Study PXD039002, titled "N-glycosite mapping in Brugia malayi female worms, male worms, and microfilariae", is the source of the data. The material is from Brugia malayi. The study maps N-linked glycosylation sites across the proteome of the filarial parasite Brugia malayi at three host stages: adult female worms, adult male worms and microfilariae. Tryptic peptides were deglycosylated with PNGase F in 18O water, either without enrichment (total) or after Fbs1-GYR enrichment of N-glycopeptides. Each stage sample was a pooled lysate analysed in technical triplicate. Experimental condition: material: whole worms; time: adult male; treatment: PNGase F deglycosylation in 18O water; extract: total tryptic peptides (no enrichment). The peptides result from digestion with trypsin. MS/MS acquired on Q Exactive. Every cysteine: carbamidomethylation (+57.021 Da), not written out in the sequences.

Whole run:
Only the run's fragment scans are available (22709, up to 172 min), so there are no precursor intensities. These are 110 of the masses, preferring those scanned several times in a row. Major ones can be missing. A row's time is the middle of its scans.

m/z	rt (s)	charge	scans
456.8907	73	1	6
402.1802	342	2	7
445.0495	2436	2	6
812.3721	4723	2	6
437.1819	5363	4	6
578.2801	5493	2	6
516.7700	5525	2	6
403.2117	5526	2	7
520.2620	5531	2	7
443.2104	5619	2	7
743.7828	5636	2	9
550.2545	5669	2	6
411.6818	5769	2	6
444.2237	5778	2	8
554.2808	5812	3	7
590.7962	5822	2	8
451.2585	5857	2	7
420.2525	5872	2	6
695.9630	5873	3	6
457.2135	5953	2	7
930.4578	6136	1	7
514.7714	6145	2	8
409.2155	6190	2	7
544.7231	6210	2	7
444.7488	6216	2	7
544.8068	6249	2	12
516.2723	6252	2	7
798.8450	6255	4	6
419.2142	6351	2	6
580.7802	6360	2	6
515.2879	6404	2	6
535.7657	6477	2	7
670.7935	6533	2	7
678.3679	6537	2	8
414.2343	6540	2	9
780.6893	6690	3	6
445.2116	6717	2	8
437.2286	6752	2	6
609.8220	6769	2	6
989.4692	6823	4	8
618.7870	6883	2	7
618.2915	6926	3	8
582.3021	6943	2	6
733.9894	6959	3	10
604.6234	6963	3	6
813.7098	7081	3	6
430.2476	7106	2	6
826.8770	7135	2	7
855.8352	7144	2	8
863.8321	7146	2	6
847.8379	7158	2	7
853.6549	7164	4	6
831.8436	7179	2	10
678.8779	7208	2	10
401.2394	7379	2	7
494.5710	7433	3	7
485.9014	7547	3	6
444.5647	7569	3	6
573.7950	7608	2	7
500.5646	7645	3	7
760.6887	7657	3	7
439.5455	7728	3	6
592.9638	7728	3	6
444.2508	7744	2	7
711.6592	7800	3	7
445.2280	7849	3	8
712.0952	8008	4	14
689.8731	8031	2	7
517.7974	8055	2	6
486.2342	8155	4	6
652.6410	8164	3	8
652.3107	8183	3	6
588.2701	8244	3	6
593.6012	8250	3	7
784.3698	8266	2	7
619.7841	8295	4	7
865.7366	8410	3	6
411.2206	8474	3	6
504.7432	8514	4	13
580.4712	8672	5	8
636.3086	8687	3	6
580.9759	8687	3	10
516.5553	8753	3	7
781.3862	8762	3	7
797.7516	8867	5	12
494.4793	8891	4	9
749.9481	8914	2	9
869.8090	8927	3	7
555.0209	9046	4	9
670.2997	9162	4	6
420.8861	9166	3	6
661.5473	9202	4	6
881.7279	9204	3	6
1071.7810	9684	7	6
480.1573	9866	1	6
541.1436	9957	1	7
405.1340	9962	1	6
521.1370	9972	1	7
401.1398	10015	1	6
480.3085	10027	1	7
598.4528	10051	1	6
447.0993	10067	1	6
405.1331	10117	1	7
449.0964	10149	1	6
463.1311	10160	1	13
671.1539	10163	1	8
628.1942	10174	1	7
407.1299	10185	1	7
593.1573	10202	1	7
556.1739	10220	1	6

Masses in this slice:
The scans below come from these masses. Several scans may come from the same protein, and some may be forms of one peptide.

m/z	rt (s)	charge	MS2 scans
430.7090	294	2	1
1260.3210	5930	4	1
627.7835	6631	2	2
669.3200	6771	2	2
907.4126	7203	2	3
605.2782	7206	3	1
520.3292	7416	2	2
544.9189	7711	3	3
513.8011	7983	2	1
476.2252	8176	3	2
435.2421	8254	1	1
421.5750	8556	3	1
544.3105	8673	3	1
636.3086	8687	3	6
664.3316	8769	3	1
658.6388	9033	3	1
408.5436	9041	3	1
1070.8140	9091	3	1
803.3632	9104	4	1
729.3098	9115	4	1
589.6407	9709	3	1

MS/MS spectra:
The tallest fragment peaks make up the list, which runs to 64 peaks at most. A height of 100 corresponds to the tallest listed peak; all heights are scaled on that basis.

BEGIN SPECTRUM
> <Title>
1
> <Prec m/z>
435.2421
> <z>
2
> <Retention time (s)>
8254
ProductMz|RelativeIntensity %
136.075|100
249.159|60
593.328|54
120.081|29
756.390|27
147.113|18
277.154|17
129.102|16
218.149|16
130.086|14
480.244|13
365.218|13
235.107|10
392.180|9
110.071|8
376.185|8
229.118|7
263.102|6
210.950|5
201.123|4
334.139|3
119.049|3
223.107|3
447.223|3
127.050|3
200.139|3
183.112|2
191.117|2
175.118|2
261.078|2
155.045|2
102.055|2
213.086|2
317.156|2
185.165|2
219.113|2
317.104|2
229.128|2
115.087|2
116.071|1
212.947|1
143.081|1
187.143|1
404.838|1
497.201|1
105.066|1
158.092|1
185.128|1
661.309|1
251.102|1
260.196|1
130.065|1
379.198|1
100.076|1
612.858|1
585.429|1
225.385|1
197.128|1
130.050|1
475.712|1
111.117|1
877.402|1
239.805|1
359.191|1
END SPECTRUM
Sequence: LYLDFAK
ID confidence: confident, 99%
Matched peaks:
* 120.081 = immonium F
* 129.102 = y1-H2O+
* 130.086 = y1-NH3+
* 136.075 = immonium Y
* 147.113 = y1+
* 191.117 = int. FA-CO
* 200.139 = y2-H2O+
* 201.123 = y2-NH3+
* 218.149 = y2+
* 219.113 = int. FA
* 229.118 = int. LD
* 235.107 = int. DF-CO
* 249.159 = a2+
* 263.102 = int. DF
* 277.154 = b2+
* 334.139 = int. DFA
* 365.218 = y3+
* 376.185 = int. LDF
* 392.180 = int. YLD
* 447.223 = int. LDFA
* 480.244 = y4+
* 593.328 = y5+
* 756.390 = y6+

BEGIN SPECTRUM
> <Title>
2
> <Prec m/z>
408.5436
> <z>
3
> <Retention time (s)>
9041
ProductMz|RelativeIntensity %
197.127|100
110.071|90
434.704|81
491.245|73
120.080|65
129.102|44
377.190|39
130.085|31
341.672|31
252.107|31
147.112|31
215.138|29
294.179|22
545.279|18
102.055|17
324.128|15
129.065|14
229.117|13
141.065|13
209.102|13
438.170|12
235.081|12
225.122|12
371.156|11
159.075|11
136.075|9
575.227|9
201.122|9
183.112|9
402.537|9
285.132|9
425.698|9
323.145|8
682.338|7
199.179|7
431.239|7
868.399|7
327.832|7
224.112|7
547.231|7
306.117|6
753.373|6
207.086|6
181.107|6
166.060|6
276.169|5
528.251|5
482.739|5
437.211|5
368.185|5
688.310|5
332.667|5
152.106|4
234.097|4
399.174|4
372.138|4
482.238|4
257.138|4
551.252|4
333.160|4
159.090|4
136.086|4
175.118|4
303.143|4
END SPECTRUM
Sequence: ELLDAHNHFK
ID confidence: confident, 99%
Matched peaks:
* 102.055 = a1+
* 110.071 = immonium H
* 120.080 = immonium F
* 129.102 = y1-H2O+
* 130.085 = y1-NH3+
* 147.112 = y1+
* 181.107 = int. AH-CO
* 201.122 = int. LD-CO
* 209.102 = int. AH
* 215.138 = a2+
* 224.112 = int. HN-CO
* 225.122 = b2-H2O+
* 229.117 = int. LD
* 252.107 = int. HN
* 257.138 = int. HF-CO
* 276.169 = y2-H2O+
* 285.132 = int. HF
* 294.179 = y2+
* 323.145 = int. AHN
* 324.128 = int. DAH
* 327.832 = y8+++
* 333.160 = y5-NH3++
* 341.672 = y5++
* 377.190 = y6++
* 399.174 = int. NHF
* 402.537 = prec-H2O+++
* 425.698 = y7-H2O++
* 431.239 = y3+
* 434.704 = y7++
* 437.211 = int. LDAH
* 438.170 = int. DAHN
* 482.238 = y8-H2O++
* 482.739 = y8-H2O++ isotope
* 491.245 = y8++
* 528.251 = y4-NH3+
* 545.279 = y4+
* 682.338 = y5+
* 753.373 = y6+
* 868.399 = y7+

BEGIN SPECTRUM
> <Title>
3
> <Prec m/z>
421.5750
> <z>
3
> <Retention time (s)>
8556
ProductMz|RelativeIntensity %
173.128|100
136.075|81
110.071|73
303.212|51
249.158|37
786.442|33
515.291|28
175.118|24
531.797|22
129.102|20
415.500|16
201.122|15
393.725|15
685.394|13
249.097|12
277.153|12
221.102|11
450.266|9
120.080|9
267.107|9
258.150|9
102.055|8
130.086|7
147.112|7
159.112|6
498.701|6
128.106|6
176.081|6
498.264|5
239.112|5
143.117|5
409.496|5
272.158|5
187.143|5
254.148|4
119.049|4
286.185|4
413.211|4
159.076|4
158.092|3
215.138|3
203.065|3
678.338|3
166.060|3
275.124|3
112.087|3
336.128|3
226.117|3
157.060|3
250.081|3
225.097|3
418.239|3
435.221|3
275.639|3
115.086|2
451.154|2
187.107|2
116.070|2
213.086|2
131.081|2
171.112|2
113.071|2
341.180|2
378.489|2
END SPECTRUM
Sequence: SLYITGIPDKR
ID confidence: confident, 99%
Matched peaks:
* 112.087 = immonium R-NH3
* 131.081 = int. TG-CO
* 136.075 = immonium Y
* 143.117 = int. GI-CO
* 158.092 = y1-NH3+
* 159.076 = int. TG
* 171.112 = int. GI
* 173.128 = a2+
* 175.118 = y1+
* 187.143 = int. IT-CO
* 201.122 = b2+
* 213.086 = int. PD
* 215.138 = int. IT
* 249.158 = int. LY-CO
* 254.148 = int. ITG-H2O
* 258.150 = y4++
* 272.158 = int. ITG
* 277.153 = int. LY
* 286.185 = y2-NH3+
* 303.212 = y2+
* 341.180 = int. PDK
* 393.725 = y7++
* 418.239 = y3+
* 435.221 = int. YITG
* 450.266 = y8++
* 498.264 = y4-NH3+
* 515.291 = y4+
* 531.797 = y9++
* 685.394 = y6+
* 786.442 = y7+

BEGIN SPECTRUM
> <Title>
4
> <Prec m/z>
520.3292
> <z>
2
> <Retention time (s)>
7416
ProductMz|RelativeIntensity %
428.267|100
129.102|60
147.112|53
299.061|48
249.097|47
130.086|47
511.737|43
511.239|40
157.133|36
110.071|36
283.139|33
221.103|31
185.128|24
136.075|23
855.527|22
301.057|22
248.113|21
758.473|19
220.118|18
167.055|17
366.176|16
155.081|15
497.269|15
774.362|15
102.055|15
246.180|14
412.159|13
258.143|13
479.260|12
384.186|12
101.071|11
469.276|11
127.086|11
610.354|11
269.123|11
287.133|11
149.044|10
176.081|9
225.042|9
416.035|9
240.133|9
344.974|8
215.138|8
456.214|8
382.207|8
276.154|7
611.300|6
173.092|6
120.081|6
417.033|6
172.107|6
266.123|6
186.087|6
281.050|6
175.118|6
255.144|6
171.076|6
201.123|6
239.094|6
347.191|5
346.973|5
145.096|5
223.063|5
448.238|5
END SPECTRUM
Sequence: IAPGQTLIVK
ID confidence: probable, 90%
Matched peaks:
* 101.071 = immonium Q
* 129.102 = y1-H2O+
* 130.086 = y1-NH3+
* 147.112 = y1+
* 157.133 = a2+
* 185.128 = b2+
* 246.180 = y2+
* 269.123 = int. GQT-H2O
* 283.139 = int. PGQ
* 287.133 = int. GQT
* 384.186 = int. PGQT
* 428.267 = y8++
* 497.269 = int. PGQTL
* 610.354 = int. PGQTLI
* 758.473 = y7+
* 855.527 = y8+
Probably co-isolated: QHYYTAEK, 2+, precursor 520.25. Ions: b2+ 266.123, y2+ 276.154, y3+ 347.191, y4+ 448.238, y5+ 611.300, y6+ 774.362

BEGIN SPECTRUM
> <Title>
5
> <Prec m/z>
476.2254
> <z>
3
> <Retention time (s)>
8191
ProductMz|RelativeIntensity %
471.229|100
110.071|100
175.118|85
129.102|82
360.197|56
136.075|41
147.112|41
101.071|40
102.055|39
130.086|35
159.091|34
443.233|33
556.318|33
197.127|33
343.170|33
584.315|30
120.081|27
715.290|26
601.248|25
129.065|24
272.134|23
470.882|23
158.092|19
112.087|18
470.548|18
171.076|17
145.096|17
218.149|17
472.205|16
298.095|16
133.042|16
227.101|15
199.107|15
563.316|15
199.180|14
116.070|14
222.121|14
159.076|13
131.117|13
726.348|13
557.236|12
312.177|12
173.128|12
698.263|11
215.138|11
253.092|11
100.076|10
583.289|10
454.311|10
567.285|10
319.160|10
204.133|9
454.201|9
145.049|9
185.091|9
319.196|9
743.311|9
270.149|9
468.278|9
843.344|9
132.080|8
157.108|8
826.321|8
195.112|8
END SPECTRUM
Sequence: RDAQLQNECHR
ID confidence: confident, 99%
Matched peaks:
* 101.071 = immonium Q
* 102.055 = immonium E
* 110.071 = immonium H
* 112.087 = immonium R-NH3
* 133.042 = immonium C(cam)
* 157.108 = y1-H2O+
* 158.092 = y1-NH3+
* 175.118 = y1+
* 272.134 = b2+
* 312.177 = y2+
* 343.170 = b3+
* 443.233 = a4+
* 454.201 = b4-NH3+
* 470.548 = prec-NH3+++
* 470.882 = prec-NH3+++ isotope
* 471.229 = b4+
* 472.205 = y3+
* 556.318 = a5+
* 567.285 = b5-NH3+
* 584.315 = b5+
* 601.248 = y4+
* 698.263 = y5-NH3+
* 715.290 = y5+
* 826.321 = y6-NH3+
* 843.344 = y6+

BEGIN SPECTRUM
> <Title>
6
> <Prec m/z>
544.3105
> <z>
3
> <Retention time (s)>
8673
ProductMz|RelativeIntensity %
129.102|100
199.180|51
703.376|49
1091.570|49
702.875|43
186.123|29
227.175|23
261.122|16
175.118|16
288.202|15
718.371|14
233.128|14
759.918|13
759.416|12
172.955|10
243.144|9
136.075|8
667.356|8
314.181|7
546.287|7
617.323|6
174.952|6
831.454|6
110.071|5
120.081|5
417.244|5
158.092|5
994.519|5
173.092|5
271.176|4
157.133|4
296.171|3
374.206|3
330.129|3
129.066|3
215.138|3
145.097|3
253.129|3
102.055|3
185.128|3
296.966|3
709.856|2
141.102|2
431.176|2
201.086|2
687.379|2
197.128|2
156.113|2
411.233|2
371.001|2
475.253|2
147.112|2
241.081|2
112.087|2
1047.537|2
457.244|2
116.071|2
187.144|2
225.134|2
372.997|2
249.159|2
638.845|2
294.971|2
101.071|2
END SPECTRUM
Sequence: ILAGGKPYITAEEIR
ID confidence: confident, 99%
Matched peaks:
* 101.071 = int. AG-CO
* 102.055 = immonium E
* 112.087 = immonium R-NH3
* 129.066 = int. AG
* 136.075 = immonium Y
* 145.097 = int. TA-CO
* 157.133 = int. LA-CO
* 158.092 = y1-NH3+
* 173.092 = int. TA
* 175.118 = y1+
* 185.128 = int. LA
* 186.123 = int. GK
* 187.144 = int. IT-CO
* 197.128 = int. IT-H2O
* 199.180 = a2+
* 201.086 = int. AE
* 215.138 = int. IT
* 227.175 = b2+
* 233.128 = int. PY-CO
* 243.144 = int. GGK
* 261.122 = int. PY
* 271.176 = y2-NH3+
* 288.202 = y2+
* 314.181 = int. AGGK
* 330.129 = int. AEE
* 374.206 = int. PYI
* 417.244 = y3+
* 431.176 = int. TAEE
* 475.253 = int. PYIT
* 546.287 = y4+
* 617.323 = y5+
* 638.845 = y11++
* 667.356 = y12++
* 702.875 = y13++
* 703.376 = y13++ isotope
* 718.371 = y6+
* 759.416 = y14++
* 759.918 = y14++ isotope
* 831.454 = y7+
* 994.519 = y8+
* 1091.570 = y9+

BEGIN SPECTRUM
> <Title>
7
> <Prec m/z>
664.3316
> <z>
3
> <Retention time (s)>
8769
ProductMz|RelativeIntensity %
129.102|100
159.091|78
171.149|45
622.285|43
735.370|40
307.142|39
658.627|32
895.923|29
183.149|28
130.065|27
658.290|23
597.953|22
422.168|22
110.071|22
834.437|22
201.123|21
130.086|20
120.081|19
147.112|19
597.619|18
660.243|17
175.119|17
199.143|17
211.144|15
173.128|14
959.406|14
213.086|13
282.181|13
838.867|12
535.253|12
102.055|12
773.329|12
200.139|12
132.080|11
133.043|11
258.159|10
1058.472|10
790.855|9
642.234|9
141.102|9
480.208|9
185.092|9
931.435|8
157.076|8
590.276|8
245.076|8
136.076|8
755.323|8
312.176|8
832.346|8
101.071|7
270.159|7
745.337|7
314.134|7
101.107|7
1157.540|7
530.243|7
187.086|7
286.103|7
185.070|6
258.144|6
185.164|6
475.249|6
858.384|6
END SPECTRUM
Sequence: VVPDTGSSDLWVISIDCK
ID confidence: confident, 99%
Matched peaks:
* 101.107 = immonium K
* 129.102 = y1-H2O+
* 130.086 = y1-NH3+
* 133.043 = immonium C(cam)
* 147.112 = y1+
* 159.091 = immonium W
* 171.149 = a2+
* 199.143 = b2+
* 307.142 = y2+
* 314.134 = int. PDT
* 422.168 = y3+
* 535.253 = y4+
* 622.285 = y5+
* 735.370 = y6+
* 834.437 = y7+
* 858.384 = b9+
* 1157.540 = b11+

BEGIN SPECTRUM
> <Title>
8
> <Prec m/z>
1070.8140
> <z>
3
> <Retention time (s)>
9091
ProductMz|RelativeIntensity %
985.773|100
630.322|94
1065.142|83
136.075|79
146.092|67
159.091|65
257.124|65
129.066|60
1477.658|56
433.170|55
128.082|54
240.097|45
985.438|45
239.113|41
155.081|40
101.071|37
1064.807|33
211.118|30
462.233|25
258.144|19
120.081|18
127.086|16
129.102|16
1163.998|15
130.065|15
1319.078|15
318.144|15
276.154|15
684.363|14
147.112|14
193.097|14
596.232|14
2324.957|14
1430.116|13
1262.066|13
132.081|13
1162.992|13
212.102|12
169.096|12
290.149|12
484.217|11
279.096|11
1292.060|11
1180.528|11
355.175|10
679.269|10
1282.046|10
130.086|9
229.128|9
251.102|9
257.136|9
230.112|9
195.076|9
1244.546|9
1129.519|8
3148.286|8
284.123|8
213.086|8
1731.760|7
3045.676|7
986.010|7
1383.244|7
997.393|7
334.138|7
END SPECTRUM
Sequence: QQPGYDYTQQEEEWDREGLLDPAWEK
ID confidence: probable, 90%
Matched peaks:
* 101.071 = a1+
* 127.086 = int. PG-CO
* 129.102 = y1-H2O+
* 130.086 = y1-NH3+
* 136.075 = immonium Y
* 147.112 = y1+
* 155.081 = int. PG
* 159.091 = immonium W
* 169.096 = int. PA
* 212.102 = int. TQ-H2O
* 213.086 = int. DP
* 229.128 = a2+
* 230.112 = int. TQ
* 239.113 = b2-H2O+
* 240.097 = b2-NH3+
* 251.102 = int. YD-CO
* 257.124 = b2+
* 258.144 = y2-H2O+
* 276.154 = y2+
* 279.096 = int. YD
* 284.123 = int. DPA
* 318.144 = int. PGY
* 355.175 = int. PAW
* 433.170 = int. PGYD
* 462.233 = y3+
* 484.217 = int. PAWE
* 596.232 = int. PGYDY
* 630.322 = y5+
* 985.438 = y24+++
* 985.773 = y24+++ isotope
* 1064.807 = prec-H2O+++
* 1065.142 = prec-NH3+++
* 1129.519 = y18++
* 1282.046 = b21-H2O++
* 1319.078 = y21++
* 1477.658 = y24++

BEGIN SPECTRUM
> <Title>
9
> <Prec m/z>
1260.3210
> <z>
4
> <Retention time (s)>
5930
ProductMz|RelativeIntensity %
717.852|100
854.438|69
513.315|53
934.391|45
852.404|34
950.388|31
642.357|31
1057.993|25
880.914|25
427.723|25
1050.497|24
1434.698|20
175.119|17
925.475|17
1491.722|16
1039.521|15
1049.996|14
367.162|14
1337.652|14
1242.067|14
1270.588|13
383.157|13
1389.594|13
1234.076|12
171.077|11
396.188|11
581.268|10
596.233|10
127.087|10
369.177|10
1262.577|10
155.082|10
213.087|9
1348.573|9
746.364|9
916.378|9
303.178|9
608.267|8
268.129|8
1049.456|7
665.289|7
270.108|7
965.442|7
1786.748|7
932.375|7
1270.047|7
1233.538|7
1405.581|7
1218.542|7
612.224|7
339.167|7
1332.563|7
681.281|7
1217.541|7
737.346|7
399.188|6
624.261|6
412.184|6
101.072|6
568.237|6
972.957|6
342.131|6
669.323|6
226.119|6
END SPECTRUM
Sequence: unidentified

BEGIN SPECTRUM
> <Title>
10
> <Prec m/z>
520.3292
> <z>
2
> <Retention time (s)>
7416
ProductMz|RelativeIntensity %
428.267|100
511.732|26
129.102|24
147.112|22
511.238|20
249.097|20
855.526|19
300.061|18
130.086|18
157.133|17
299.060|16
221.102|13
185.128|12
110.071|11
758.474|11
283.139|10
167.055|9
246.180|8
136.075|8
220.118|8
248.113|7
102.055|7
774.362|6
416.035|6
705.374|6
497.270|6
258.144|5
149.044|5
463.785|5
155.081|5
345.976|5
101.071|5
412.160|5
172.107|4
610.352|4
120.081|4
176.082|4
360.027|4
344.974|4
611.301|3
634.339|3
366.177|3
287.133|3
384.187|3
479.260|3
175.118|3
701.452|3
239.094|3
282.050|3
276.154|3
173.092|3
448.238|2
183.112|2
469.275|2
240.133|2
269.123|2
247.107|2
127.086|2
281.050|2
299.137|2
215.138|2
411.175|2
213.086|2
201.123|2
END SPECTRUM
Same precursor as scan 4 and at about the same time. The peaks in common include that scan's b2+, y1+, y2+, y7+, y8+ and y8++.
Sequence: IAPGQTLIVK
ID confidence: confident, 99%
Matched peaks:
* 101.071 = immonium Q
* 129.102 = y1-H2O+
* 130.086 = y1-NH3+
* 147.112 = y1+
* 157.133 = a2+
* 185.128 = b2+
* 246.180 = y2+
* 269.123 = int. GQT-H2O
* 283.139 = int. PGQ
* 287.133 = int. GQT
* 384.187 = int. PGQT
* 428.267 = y8++
* 463.785 = y9++
* 497.270 = int. PGQTL
* 610.352 = int. PGQTLI
* 701.452 = y6+
* 758.474 = y7+
* 855.526 = y8+

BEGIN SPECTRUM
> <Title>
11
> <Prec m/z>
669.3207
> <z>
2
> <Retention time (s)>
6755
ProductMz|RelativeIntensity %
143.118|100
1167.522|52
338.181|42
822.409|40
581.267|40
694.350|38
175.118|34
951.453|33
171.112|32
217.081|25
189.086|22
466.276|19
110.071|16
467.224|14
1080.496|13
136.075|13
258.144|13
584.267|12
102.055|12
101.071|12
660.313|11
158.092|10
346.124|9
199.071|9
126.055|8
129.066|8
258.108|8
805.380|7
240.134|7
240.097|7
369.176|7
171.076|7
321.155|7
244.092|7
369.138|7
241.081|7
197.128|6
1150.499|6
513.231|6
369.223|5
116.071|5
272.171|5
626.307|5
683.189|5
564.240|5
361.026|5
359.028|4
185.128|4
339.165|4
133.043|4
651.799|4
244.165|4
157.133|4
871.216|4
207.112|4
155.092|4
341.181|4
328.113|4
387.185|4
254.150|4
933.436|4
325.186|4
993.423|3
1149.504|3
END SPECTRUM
Sequence: GISEEQLNEYR
ID confidence: confident, 99%
Matched peaks:
* 101.071 = immonium Q
* 102.055 = immonium E
* 136.075 = immonium Y
* 143.118 = a2+
* 158.092 = y1-NH3+
* 171.112 = b2+
* 175.118 = y1+
* 189.086 = int. SE-CO
* 199.071 = int. SE-H2O
* 217.081 = int. SE
* 240.097 = int. EQ-H2O
* 240.134 = b3-H2O+
* 244.092 = int. NE
* 258.108 = int. EQ
* 258.144 = b3+
* 321.155 = y2-NH3+
* 328.113 = int. SEE-H2O
* 338.181 = y2+
* 339.165 = y5-NH3++
* 346.124 = int. SEE
* 369.176 = b4-H2O+
* 387.185 = b4+
* 467.224 = y3+
* 564.240 = y4-NH3+
* 581.267 = y4+
* 584.267 = y9++
* 660.313 = prec-H2O++
* 694.350 = y5+
* 805.380 = y6-NH3+
* 822.409 = y6+
* 933.436 = y7-H2O+
* 951.453 = y7+
* 1080.496 = y8+
* 1149.504 = y9-H2O+
* 1150.499 = y9-NH3+
* 1167.522 = y9+

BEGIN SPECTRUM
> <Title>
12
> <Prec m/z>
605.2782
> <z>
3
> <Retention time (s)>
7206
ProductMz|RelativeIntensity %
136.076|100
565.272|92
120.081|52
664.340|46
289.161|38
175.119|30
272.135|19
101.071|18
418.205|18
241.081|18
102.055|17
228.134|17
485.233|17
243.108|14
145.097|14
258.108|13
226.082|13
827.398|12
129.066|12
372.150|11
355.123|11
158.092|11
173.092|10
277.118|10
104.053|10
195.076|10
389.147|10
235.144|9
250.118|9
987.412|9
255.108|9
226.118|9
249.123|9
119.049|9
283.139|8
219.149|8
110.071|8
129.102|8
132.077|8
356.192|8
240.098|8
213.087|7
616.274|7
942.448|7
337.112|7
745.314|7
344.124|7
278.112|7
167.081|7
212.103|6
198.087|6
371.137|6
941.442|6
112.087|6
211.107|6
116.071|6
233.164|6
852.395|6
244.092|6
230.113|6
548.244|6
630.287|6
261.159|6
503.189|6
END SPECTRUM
Sequence: INQEMQENYVFENR
ID confidence: confident, 99%
Matched peaks:
* 101.071 = immonium Q
* 102.055 = immonium E
* 104.053 = immonium M
* 112.087 = immonium R-NH3
* 120.081 = immonium F
* 136.076 = immonium Y
* 158.092 = y1-NH3+
* 175.119 = y1+
* 211.107 = b2-NH3+
* 226.082 = int. EN-H2O
* 228.134 = b2+
* 230.113 = int. QE-CO
* 240.098 = int. QE-H2O
* 243.108 = int. NQ
* 244.092 = int. EN
* 249.123 = int. FE-CO
* 250.118 = int. NY-CO
* 258.108 = int. QE
* 272.135 = y2-NH3+
* 277.118 = int. FE
* 278.112 = int. NY
* 283.139 = y4++
* 289.161 = y2+
* 356.192 = b3+
* 371.137 = int. QEM-H2O
* 372.150 = int. NQE
* 389.147 = int. QEM
* 418.205 = y3+
* 485.233 = b4+
* 503.189 = int. NQEM
* 548.244 = y4-NH3+
* 565.272 = y4+
* 616.274 = b5+
* 664.340 = y5+
* 827.398 = y6+
* 941.442 = y7+
* 942.448 = y7+ isotope
* 987.412 = b8+

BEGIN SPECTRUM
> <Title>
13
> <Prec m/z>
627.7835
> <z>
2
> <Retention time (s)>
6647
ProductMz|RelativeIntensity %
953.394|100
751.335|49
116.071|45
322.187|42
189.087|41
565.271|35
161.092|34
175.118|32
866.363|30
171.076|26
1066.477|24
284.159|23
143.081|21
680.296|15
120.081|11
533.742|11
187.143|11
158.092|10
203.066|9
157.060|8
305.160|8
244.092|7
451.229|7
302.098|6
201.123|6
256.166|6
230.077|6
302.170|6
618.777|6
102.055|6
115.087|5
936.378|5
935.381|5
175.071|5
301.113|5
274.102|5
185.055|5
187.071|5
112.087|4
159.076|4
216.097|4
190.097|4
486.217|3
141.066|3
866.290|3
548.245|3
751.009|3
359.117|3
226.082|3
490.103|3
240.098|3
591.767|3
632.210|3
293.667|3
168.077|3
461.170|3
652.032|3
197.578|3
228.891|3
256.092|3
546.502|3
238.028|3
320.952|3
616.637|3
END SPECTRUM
Sequence: STISDADNEFR
ID confidence: confident, 99%
Matched peaks:
* 102.055 = immonium E
* 112.087 = immonium R-NH3
* 120.081 = immonium F
* 158.092 = y1-NH3+
* 159.076 = int. DA-CO
* 161.092 = a2+
* 171.076 = b2-H2O+
* 175.071 = int. SD-CO
* 175.118 = y1+
* 185.055 = int. SD-H2O
* 187.071 = int. DA
* 189.087 = b2+
* 201.123 = int. IS
* 203.066 = int. SD
* 216.097 = int. NE-CO
* 226.082 = int. NE-H2O
* 230.077 = int. DN
* 244.092 = int. NE
* 256.092 = int. SDA-H2O
* 274.102 = int. SDA
* 284.159 = b3-H2O+
* 301.113 = int. ADN
* 302.098 = int. DAD
* 302.170 = b3+
* 305.160 = y2-NH3+
* 322.187 = y2+
* 359.117 = int. DNE
* 451.229 = y3+
* 486.217 = b5-H2O+
* 533.742 = y9++
* 548.245 = y4-NH3+
* 565.271 = y4+
* 618.777 = prec-H2O++
* 680.296 = y5+
* 751.335 = y6+
* 866.363 = y7+
* 935.381 = y8-H2O+
* 936.378 = y8-H2O+ isotope
* 953.394 = y8+
* 1066.477 = y9+

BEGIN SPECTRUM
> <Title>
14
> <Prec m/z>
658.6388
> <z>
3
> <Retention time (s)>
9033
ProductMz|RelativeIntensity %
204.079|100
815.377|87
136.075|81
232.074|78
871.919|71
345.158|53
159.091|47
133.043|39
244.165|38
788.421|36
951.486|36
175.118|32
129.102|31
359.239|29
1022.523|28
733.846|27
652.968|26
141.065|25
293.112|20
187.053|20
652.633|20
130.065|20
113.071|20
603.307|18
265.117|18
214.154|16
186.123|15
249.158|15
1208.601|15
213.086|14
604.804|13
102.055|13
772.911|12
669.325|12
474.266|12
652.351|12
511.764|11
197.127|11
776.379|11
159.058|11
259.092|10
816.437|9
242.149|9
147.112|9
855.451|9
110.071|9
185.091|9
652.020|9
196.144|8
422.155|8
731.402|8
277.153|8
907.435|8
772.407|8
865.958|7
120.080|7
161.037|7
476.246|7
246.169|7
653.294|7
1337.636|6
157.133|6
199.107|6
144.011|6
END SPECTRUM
Sequence: CALYEEWAYGKEDALR
ID confidence: confident, 99%
Matched peaks:
* 102.055 = immonium E
* 133.043 = a1+
* 136.075 = immonium Y
* 159.091 = immonium W
* 175.118 = y1+
* 186.123 = int. GK
* 204.079 = a2+
* 232.074 = b2+
* 249.158 = int. LY-CO
* 259.092 = int. EE
* 265.117 = int. YE-CO
* 277.153 = int. LY
* 293.112 = int. YE
* 345.158 = b3+
* 359.239 = y3+
* 422.155 = int. YEE
* 474.266 = y4+
* 476.246 = y8++
* 511.764 = y9++
* 603.307 = y5+
* 604.804 = y10++
* 652.633 = prec-H2O+++
* 652.968 = prec-NH3+++
* 669.325 = y11++
* 731.402 = y6+
* 733.846 = y12++
* 788.421 = y7+
* 815.377 = y13++
* 871.919 = y14++
* 907.435 = y15++
* 951.486 = y8+
* 1022.523 = y9+
* 1208.601 = y10+
* 1337.636 = y11+

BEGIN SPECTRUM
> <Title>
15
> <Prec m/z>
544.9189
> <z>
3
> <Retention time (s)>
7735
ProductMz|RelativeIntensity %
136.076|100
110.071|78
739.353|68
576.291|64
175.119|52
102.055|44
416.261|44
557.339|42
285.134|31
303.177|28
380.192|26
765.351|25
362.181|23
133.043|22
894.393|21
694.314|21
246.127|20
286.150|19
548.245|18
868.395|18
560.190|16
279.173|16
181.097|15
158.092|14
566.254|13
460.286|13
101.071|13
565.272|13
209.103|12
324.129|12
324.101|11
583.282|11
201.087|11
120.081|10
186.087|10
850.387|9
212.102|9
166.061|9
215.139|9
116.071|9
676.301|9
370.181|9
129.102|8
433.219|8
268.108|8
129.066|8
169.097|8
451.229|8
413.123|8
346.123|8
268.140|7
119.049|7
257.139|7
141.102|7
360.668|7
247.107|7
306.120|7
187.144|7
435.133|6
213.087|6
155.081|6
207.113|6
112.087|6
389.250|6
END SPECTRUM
Sequence: ELHADQAEYCIQR
ID confidence: confident, 99%
Matched peaks:
* 101.071 = immonium Q
* 102.055 = a1+
* 110.071 = immonium H
* 112.087 = immonium R-NH3
* 133.043 = immonium C(cam)
* 136.076 = immonium Y
* 158.092 = y1-NH3+
* 175.119 = y1+
* 201.087 = int. AE
* 209.103 = int. HA
* 215.139 = a2+
* 286.150 = y2-NH3+
* 303.177 = y2+
* 324.101 = int. YC
* 324.129 = int. HAD
* 362.181 = b3-H2O+
* 370.181 = y5++
* 380.192 = b3+
* 416.261 = y3+
* 433.219 = b4-H2O+
* 451.229 = b4+
* 548.245 = b5-H2O+
* 566.254 = b5+
* 576.291 = y4+
* 676.301 = b6-H2O+
* 694.314 = b6+
* 739.353 = y5+
* 765.351 = b7+
* 850.387 = y6-H2O+
* 868.395 = y6+
* 894.393 = b8+
Probably co-isolated: FHCDPNSDTPATIR, 3+, precursor 544.25. Ions: b2+ 285.134, y3+ 389.250, y4+ 460.286, y5+ 557.339, b4+ 560.190

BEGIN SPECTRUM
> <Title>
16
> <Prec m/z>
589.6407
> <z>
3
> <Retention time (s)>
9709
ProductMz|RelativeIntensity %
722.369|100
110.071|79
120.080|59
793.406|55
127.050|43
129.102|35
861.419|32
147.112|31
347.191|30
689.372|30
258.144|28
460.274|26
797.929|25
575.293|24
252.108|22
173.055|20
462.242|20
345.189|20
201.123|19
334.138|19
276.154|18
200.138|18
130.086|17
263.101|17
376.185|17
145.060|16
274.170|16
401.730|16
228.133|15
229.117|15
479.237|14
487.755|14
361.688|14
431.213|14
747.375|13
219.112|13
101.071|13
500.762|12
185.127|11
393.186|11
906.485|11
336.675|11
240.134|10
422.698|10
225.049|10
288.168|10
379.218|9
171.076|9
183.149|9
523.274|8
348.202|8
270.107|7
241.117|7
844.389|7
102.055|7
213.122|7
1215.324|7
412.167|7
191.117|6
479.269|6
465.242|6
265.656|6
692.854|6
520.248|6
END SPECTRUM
Sequence: GDPLHNLNLAFDIAEK
ID confidence: confident, 99%
Matched peaks:
* 102.055 = immonium E
* 110.071 = immonium H
* 120.080 = immonium F
* 129.102 = y1-H2O+
* 130.086 = y1-NH3+
* 145.060 = a2+
* 147.112 = y1+
* 173.055 = b2+
* 185.127 = int. LA
* 191.117 = int. AF-CO
* 200.138 = int. NL-CO
* 201.123 = int. DI-CO
* 219.112 = int. AF
* 228.133 = int. NL
* 229.117 = int. DI
* 252.108 = int. HN
* 258.144 = y2-H2O+
* 263.101 = int. FD
* 270.107 = b3+
* 276.154 = y2+
* 334.138 = int. AFD
* 347.191 = y3+
* 348.202 = int. PLH
* 361.688 = y6++
* 376.185 = int. FDI
* 422.698 = b8-NH3++
* 431.213 = b8++
* 460.274 = y4+
* 462.242 = int. PLHN
* 479.237 = b9-NH3++
* 487.755 = b9++
* 520.248 = b5+
* 523.274 = b10++
* 689.372 = int. PLHNLN
* 692.854 = y12++
* 722.369 = y6+
* 747.375 = b7+
* 793.406 = y7+
* 797.929 = y14++
* 844.389 = b8-NH3+
* 861.419 = b8+
* 906.485 = y8+

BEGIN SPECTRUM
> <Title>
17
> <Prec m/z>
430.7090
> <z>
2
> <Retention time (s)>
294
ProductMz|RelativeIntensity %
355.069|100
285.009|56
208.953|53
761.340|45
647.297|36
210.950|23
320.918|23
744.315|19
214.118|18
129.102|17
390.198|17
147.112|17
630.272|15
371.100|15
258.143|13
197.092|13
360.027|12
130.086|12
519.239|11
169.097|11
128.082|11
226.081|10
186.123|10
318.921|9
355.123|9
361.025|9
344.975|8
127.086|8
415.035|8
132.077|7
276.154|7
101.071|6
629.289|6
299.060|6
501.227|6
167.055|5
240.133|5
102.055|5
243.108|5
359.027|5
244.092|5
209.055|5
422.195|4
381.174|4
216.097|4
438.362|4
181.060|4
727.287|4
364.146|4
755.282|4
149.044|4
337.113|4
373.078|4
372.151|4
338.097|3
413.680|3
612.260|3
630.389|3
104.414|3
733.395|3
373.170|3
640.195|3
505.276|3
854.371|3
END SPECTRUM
Sequence: VNQENEK
ID confidence: confident, 99%
Matched peaks:
* 101.071 = immonium Q
* 102.055 = immonium E
* 129.102 = y1-H2O+
* 130.086 = y1-NH3+
* 147.112 = y1+
* 186.123 = a2+
* 197.092 = b2-NH3+
* 214.118 = b2+
* 258.143 = y2-H2O+
* 276.154 = y2+
* 372.151 = int. NQE
* 373.170 = y3-NH3+
* 381.174 = y6++
* 390.198 = y3+
* 422.195 = prec-NH3++
* 501.227 = y4-H2O+
* 519.239 = y4+
* 629.289 = y5-H2O+
* 630.272 = y5-NH3+
* 647.297 = y5+
* 744.315 = y6-NH3+
* 761.340 = y6+

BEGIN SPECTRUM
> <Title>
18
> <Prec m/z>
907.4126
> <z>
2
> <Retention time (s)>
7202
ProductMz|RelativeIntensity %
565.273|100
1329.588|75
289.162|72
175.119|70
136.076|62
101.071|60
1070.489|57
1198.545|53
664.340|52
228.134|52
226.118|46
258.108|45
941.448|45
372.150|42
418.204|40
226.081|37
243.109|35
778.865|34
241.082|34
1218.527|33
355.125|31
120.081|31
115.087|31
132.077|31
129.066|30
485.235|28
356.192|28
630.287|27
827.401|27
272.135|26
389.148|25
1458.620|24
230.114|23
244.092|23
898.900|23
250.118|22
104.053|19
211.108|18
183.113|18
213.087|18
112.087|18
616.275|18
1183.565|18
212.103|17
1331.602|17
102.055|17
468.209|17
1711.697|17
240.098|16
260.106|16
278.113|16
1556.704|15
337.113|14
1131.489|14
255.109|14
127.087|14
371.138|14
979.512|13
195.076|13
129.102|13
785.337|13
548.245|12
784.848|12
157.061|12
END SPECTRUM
The same neutral mass as scan 12, in a different charge state and at about the same time. Recurring here: that scan's b5+, y1+, y2+, y3+, y4+, y5+, y6+ and y7+.
Sequence: INQEMQENYVFENR
ID confidence: confident, 99%
Matched peaks:
* 101.071 = immonium Q
* 102.055 = immonium E
* 104.053 = immonium M
* 112.087 = immonium R-NH3
* 120.081 = immonium F
* 136.076 = immonium Y
* 175.119 = y1+
* 211.108 = b2-NH3+
* 226.081 = int. EN-H2O
* 228.134 = b2+
* 243.109 = int. NQ
* 244.092 = int. EN
* 250.118 = int. NY-CO
* 260.106 = int. MQ
* 272.135 = y2-NH3+
* 278.113 = int. NY
* 289.162 = y2+
* 356.192 = b3+
* 371.138 = int. QEM-H2O
* 372.150 = int. NQE
* 389.148 = int. QEM
* 418.204 = y3+
* 468.209 = b4-NH3+
* 485.235 = b4+
* 548.245 = y4-NH3+
* 565.273 = y4+
* 616.275 = b5+
* 664.340 = y5+
* 784.848 = y12-H2O++
* 785.337 = y12-NH3++
* 827.401 = y6+
* 898.900 = prec-NH3++
* 941.448 = y7+
* 1070.489 = y8+
* 1198.545 = y9+
* 1329.588 = y10+
* 1458.620 = y11+
Probably co-isolated: EQPQLSGSELDEYYR, 2+, precursor 907.42. Ions: b2+ 258.108, y4+ 630.287, y9+ 1131.489, y10+ 1218.527, y11+ 1331.602

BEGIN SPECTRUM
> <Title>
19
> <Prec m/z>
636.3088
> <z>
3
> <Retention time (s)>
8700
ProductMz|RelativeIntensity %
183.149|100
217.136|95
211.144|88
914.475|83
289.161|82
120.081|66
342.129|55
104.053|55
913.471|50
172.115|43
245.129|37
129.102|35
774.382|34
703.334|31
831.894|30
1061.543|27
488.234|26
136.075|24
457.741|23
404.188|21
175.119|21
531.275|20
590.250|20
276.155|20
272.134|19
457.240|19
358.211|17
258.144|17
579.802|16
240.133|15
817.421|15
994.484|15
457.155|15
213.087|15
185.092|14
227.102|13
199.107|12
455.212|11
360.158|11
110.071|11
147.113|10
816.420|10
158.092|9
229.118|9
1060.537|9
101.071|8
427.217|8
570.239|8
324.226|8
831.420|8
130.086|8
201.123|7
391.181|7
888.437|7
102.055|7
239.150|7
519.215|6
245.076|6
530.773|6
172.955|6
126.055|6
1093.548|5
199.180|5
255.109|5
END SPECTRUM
Sequence: MLDPEDLVYSQKPDEK
ID confidence: confident, 99%
Matched peaks:
* 101.071 = immonium Q
* 102.055 = immonium E
* 104.053 = immonium M
* 129.102 = y1-H2O+
* 130.086 = y1-NH3+
* 136.075 = immonium Y
* 147.113 = y1+
* 217.136 = a2+
* 245.129 = b2+
* 258.144 = y2-H2O+
* 276.155 = y2+
* 342.129 = int. DPE
* 360.158 = b3+
* 391.181 = y3+
* 455.212 = int. LDPE
* 457.155 = int. DPED
* 488.234 = y4+
* 774.382 = y13++
* 831.420 = y7+
* 831.894 = y14++
* 888.437 = y15++
* 994.484 = y8+
* 1093.548 = y9+

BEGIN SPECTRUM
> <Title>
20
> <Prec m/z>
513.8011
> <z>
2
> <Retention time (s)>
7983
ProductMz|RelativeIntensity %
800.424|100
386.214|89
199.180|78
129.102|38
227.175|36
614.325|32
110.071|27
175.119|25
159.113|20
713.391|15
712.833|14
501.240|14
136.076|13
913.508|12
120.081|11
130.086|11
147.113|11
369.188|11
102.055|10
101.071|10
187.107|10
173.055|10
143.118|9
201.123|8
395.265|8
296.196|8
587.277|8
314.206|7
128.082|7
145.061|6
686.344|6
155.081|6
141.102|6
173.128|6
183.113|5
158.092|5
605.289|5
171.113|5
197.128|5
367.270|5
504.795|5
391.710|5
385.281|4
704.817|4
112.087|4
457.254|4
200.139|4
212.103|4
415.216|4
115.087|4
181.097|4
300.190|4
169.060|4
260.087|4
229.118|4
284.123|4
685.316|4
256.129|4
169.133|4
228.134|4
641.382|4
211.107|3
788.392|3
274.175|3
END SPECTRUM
Sequence: ILSVLDPNR
ID confidence: confident, 99%
Matched peaks:
* 112.087 = immonium R-NH3
* 158.092 = y1-NH3+
* 159.113 = int. SV-CO
* 173.128 = int. LS-CO
* 175.119 = y1+
* 183.113 = int. LS-H2O
* 187.107 = int. SV
* 199.180 = a2+
* 201.123 = int. LS
* 212.103 = int. PN
* 227.175 = b2+
* 229.118 = int. LD
* 296.196 = b3-H2O+
* 300.190 = int. LSV
* 314.206 = b3+
* 369.188 = y3-NH3+
* 386.214 = y3+
* 391.710 = y7-H2O++
* 395.265 = b4-H2O+
* 415.216 = int. SVLD
* 457.254 = y8++
* 501.240 = y4+
* 504.795 = prec-H2O++
* 614.325 = y5+
* 641.382 = b6+
* 713.391 = y6+
* 800.424 = y7+
* 913.508 = y8+

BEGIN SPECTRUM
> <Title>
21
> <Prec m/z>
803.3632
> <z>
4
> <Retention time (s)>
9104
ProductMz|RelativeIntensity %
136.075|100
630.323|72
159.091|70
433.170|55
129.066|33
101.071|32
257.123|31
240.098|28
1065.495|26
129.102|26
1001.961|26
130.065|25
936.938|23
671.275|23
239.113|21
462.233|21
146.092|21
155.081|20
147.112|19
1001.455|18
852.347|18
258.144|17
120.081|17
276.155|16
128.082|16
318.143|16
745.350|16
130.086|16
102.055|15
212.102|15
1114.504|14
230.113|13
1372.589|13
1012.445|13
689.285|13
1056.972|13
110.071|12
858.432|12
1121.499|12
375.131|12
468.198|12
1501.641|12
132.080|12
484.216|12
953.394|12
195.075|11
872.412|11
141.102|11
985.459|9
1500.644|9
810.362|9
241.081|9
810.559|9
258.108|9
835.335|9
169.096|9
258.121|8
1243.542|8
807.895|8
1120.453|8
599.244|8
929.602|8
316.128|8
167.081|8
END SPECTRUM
The same neutral mass as scan 8, in a different charge state and at about the same time. Recurring here: that scan's b2+, y1+, y2+, y3+ and y5+.
Sequence: QQPGYDYTQQEEEWDREGLLDPAWEK
ID confidence: confident, 99%
Matched peaks:
* 101.071 = a1+
* 102.055 = immonium E
* 129.102 = y1-H2O+
* 130.086 = y1-NH3+
* 136.075 = immonium Y
* 141.102 = int. PA-CO
* 147.112 = y1+
* 155.081 = int. PG
* 159.091 = immonium W
* 169.096 = int. PA
* 212.102 = int. TQ-H2O
* 230.113 = int. TQ
* 239.113 = b2-H2O+
* 240.098 = b2-NH3+
* 257.123 = b2+
* 258.108 = int. QE
* 258.121 = int. AW
* 258.144 = y2-H2O+
* 276.155 = y2+
* 316.128 = int. EW
* 318.143 = int. PGY
* 433.170 = int. PGYD
* 462.233 = y3+
* 484.216 = int. PAWE
* 630.323 = y5+
* 671.275 = b6-H2O+
* 689.285 = b6+
* 745.350 = y6+
* 807.895 = y13++
* 852.347 = b7+
* 858.432 = y7+
* 872.412 = y14++
* 936.938 = y15++
* 953.394 = b8+
* 1001.455 = y16++
* 1001.961 = y16++ isotope
* 1056.972 = y17-NH3++
* 1065.495 = y17++
* 1120.453 = b18++

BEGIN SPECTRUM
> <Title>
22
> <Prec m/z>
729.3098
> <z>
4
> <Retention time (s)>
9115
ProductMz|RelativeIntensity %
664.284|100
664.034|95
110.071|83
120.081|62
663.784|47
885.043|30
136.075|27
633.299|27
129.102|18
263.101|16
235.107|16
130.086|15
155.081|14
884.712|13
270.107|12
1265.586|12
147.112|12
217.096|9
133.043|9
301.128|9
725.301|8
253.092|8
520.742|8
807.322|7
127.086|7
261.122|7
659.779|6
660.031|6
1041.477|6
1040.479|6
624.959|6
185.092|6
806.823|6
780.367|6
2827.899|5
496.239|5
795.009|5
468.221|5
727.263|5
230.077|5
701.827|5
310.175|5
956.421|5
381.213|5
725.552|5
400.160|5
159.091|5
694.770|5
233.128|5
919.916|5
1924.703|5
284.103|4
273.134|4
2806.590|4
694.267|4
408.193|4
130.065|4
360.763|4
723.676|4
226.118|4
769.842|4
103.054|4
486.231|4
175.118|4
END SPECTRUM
Sequence: FDPGDNNNDSCLYHPGAPYFHDAYK
ID confidence: confident, 99%
Matched peaks:
* 110.071 = immonium H
* 120.081 = immonium F
* 129.102 = y1-H2O+
* 130.086 = y1-NH3+
* 133.043 = immonium C(cam)
* 136.075 = immonium Y
* 147.112 = y1+
* 226.118 = int. PGA
* 235.107 = a2+
* 263.101 = b2+
* 270.107 = int. DPG
* 310.175 = y2+
* 381.213 = y3+
* 400.160 = int. FHD
* 408.193 = int. PYF
* 468.221 = y12+++
* 486.231 = int. PGAPY
* 496.239 = y4+
* 520.742 = y8++
* 633.299 = y5+
* 663.784 = y23++++
* 664.034 = y23++++ isotope
* 664.284 = y23++++ 2nd isotope
* 701.827 = y12++
* 780.367 = y6+
* 795.009 = y20+++
* 884.712 = y23+++
* 885.043 = y23+++ isotope
* 919.916 = y15++
* 1040.479 = y8+
* 1041.477 = y8+ isotope
* 1265.586 = y11+

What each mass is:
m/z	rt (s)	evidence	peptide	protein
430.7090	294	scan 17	VNQENEK	Bma-atn-1
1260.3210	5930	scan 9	unassigned	-
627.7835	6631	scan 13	STISDADNEFR	Bma-atn-1
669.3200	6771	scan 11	GISEEQLNEYR	Bma-atn-1
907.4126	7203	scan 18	INQEMQENYVFENR	Bma-atn-1
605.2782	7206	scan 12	INQEMQENYVFENR	Bma-atn-1
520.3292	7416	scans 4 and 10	IAPGQTLIVK	Bma-lec-3
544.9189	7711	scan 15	ELHADQAEYCIQR	Bma-atn-1
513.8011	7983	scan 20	ILSVLDPNR	Bma-atn-1
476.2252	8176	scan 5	RDAQLQNECHR	Bma-atn-1
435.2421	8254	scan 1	LYLDFAK	Bma-atn-1
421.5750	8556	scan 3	SLYITGIPDKR	Bma-lec-3
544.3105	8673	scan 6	ILAGGKPYITAEEIR	Bma-atn-1
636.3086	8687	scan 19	MLDPEDLVYSQKPDEK	Bma-atn-1
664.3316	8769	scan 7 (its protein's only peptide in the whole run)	VVPDTGSSDLWVISIDCK	asp-1 (rests on one peptide)
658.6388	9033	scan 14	CALYEEWAYGKEDALR	Bma-atn-1
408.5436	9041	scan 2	ELLDAHNHFK	Bma-atn-1
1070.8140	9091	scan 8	QQPGYDYTQQEEEWDREGLLDPAWEK	Bma-atn-1
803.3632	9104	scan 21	QQPGYDYTQQEEEWDREGLLDPAWEK	Bma-atn-1
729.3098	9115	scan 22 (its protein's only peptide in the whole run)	FDPGDNNNDSCLYHPGAPYFHDAYK	Bma-chp-1 (rests on one peptide)
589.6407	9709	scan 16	GDPLHNLNLAFDIAEK	Bma-atn-1

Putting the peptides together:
- Scans 1, 2, 5, 6, 8, 11, 12, 13, 14, 15, 16, 17, 18, 19, 20 and 21: 14 peptides of Alpha-actinin, sarcomeric (Bma-atn-1, A0A4E9FQY1). These scans cover residues 34-59, 227-242, 249-264, 296-302, 431-446, 538-544, 574-594, 643-653, 720-733, 771-781, 823-831, 863-877 and 879-891 of its 917 residues.
- Scans 3, 4 and 10: 2 peptides of Galectin (Bma-lec-3, A0A4E9FEV9). These scans cover residues 22-31 and 167-177 of its 281 residues.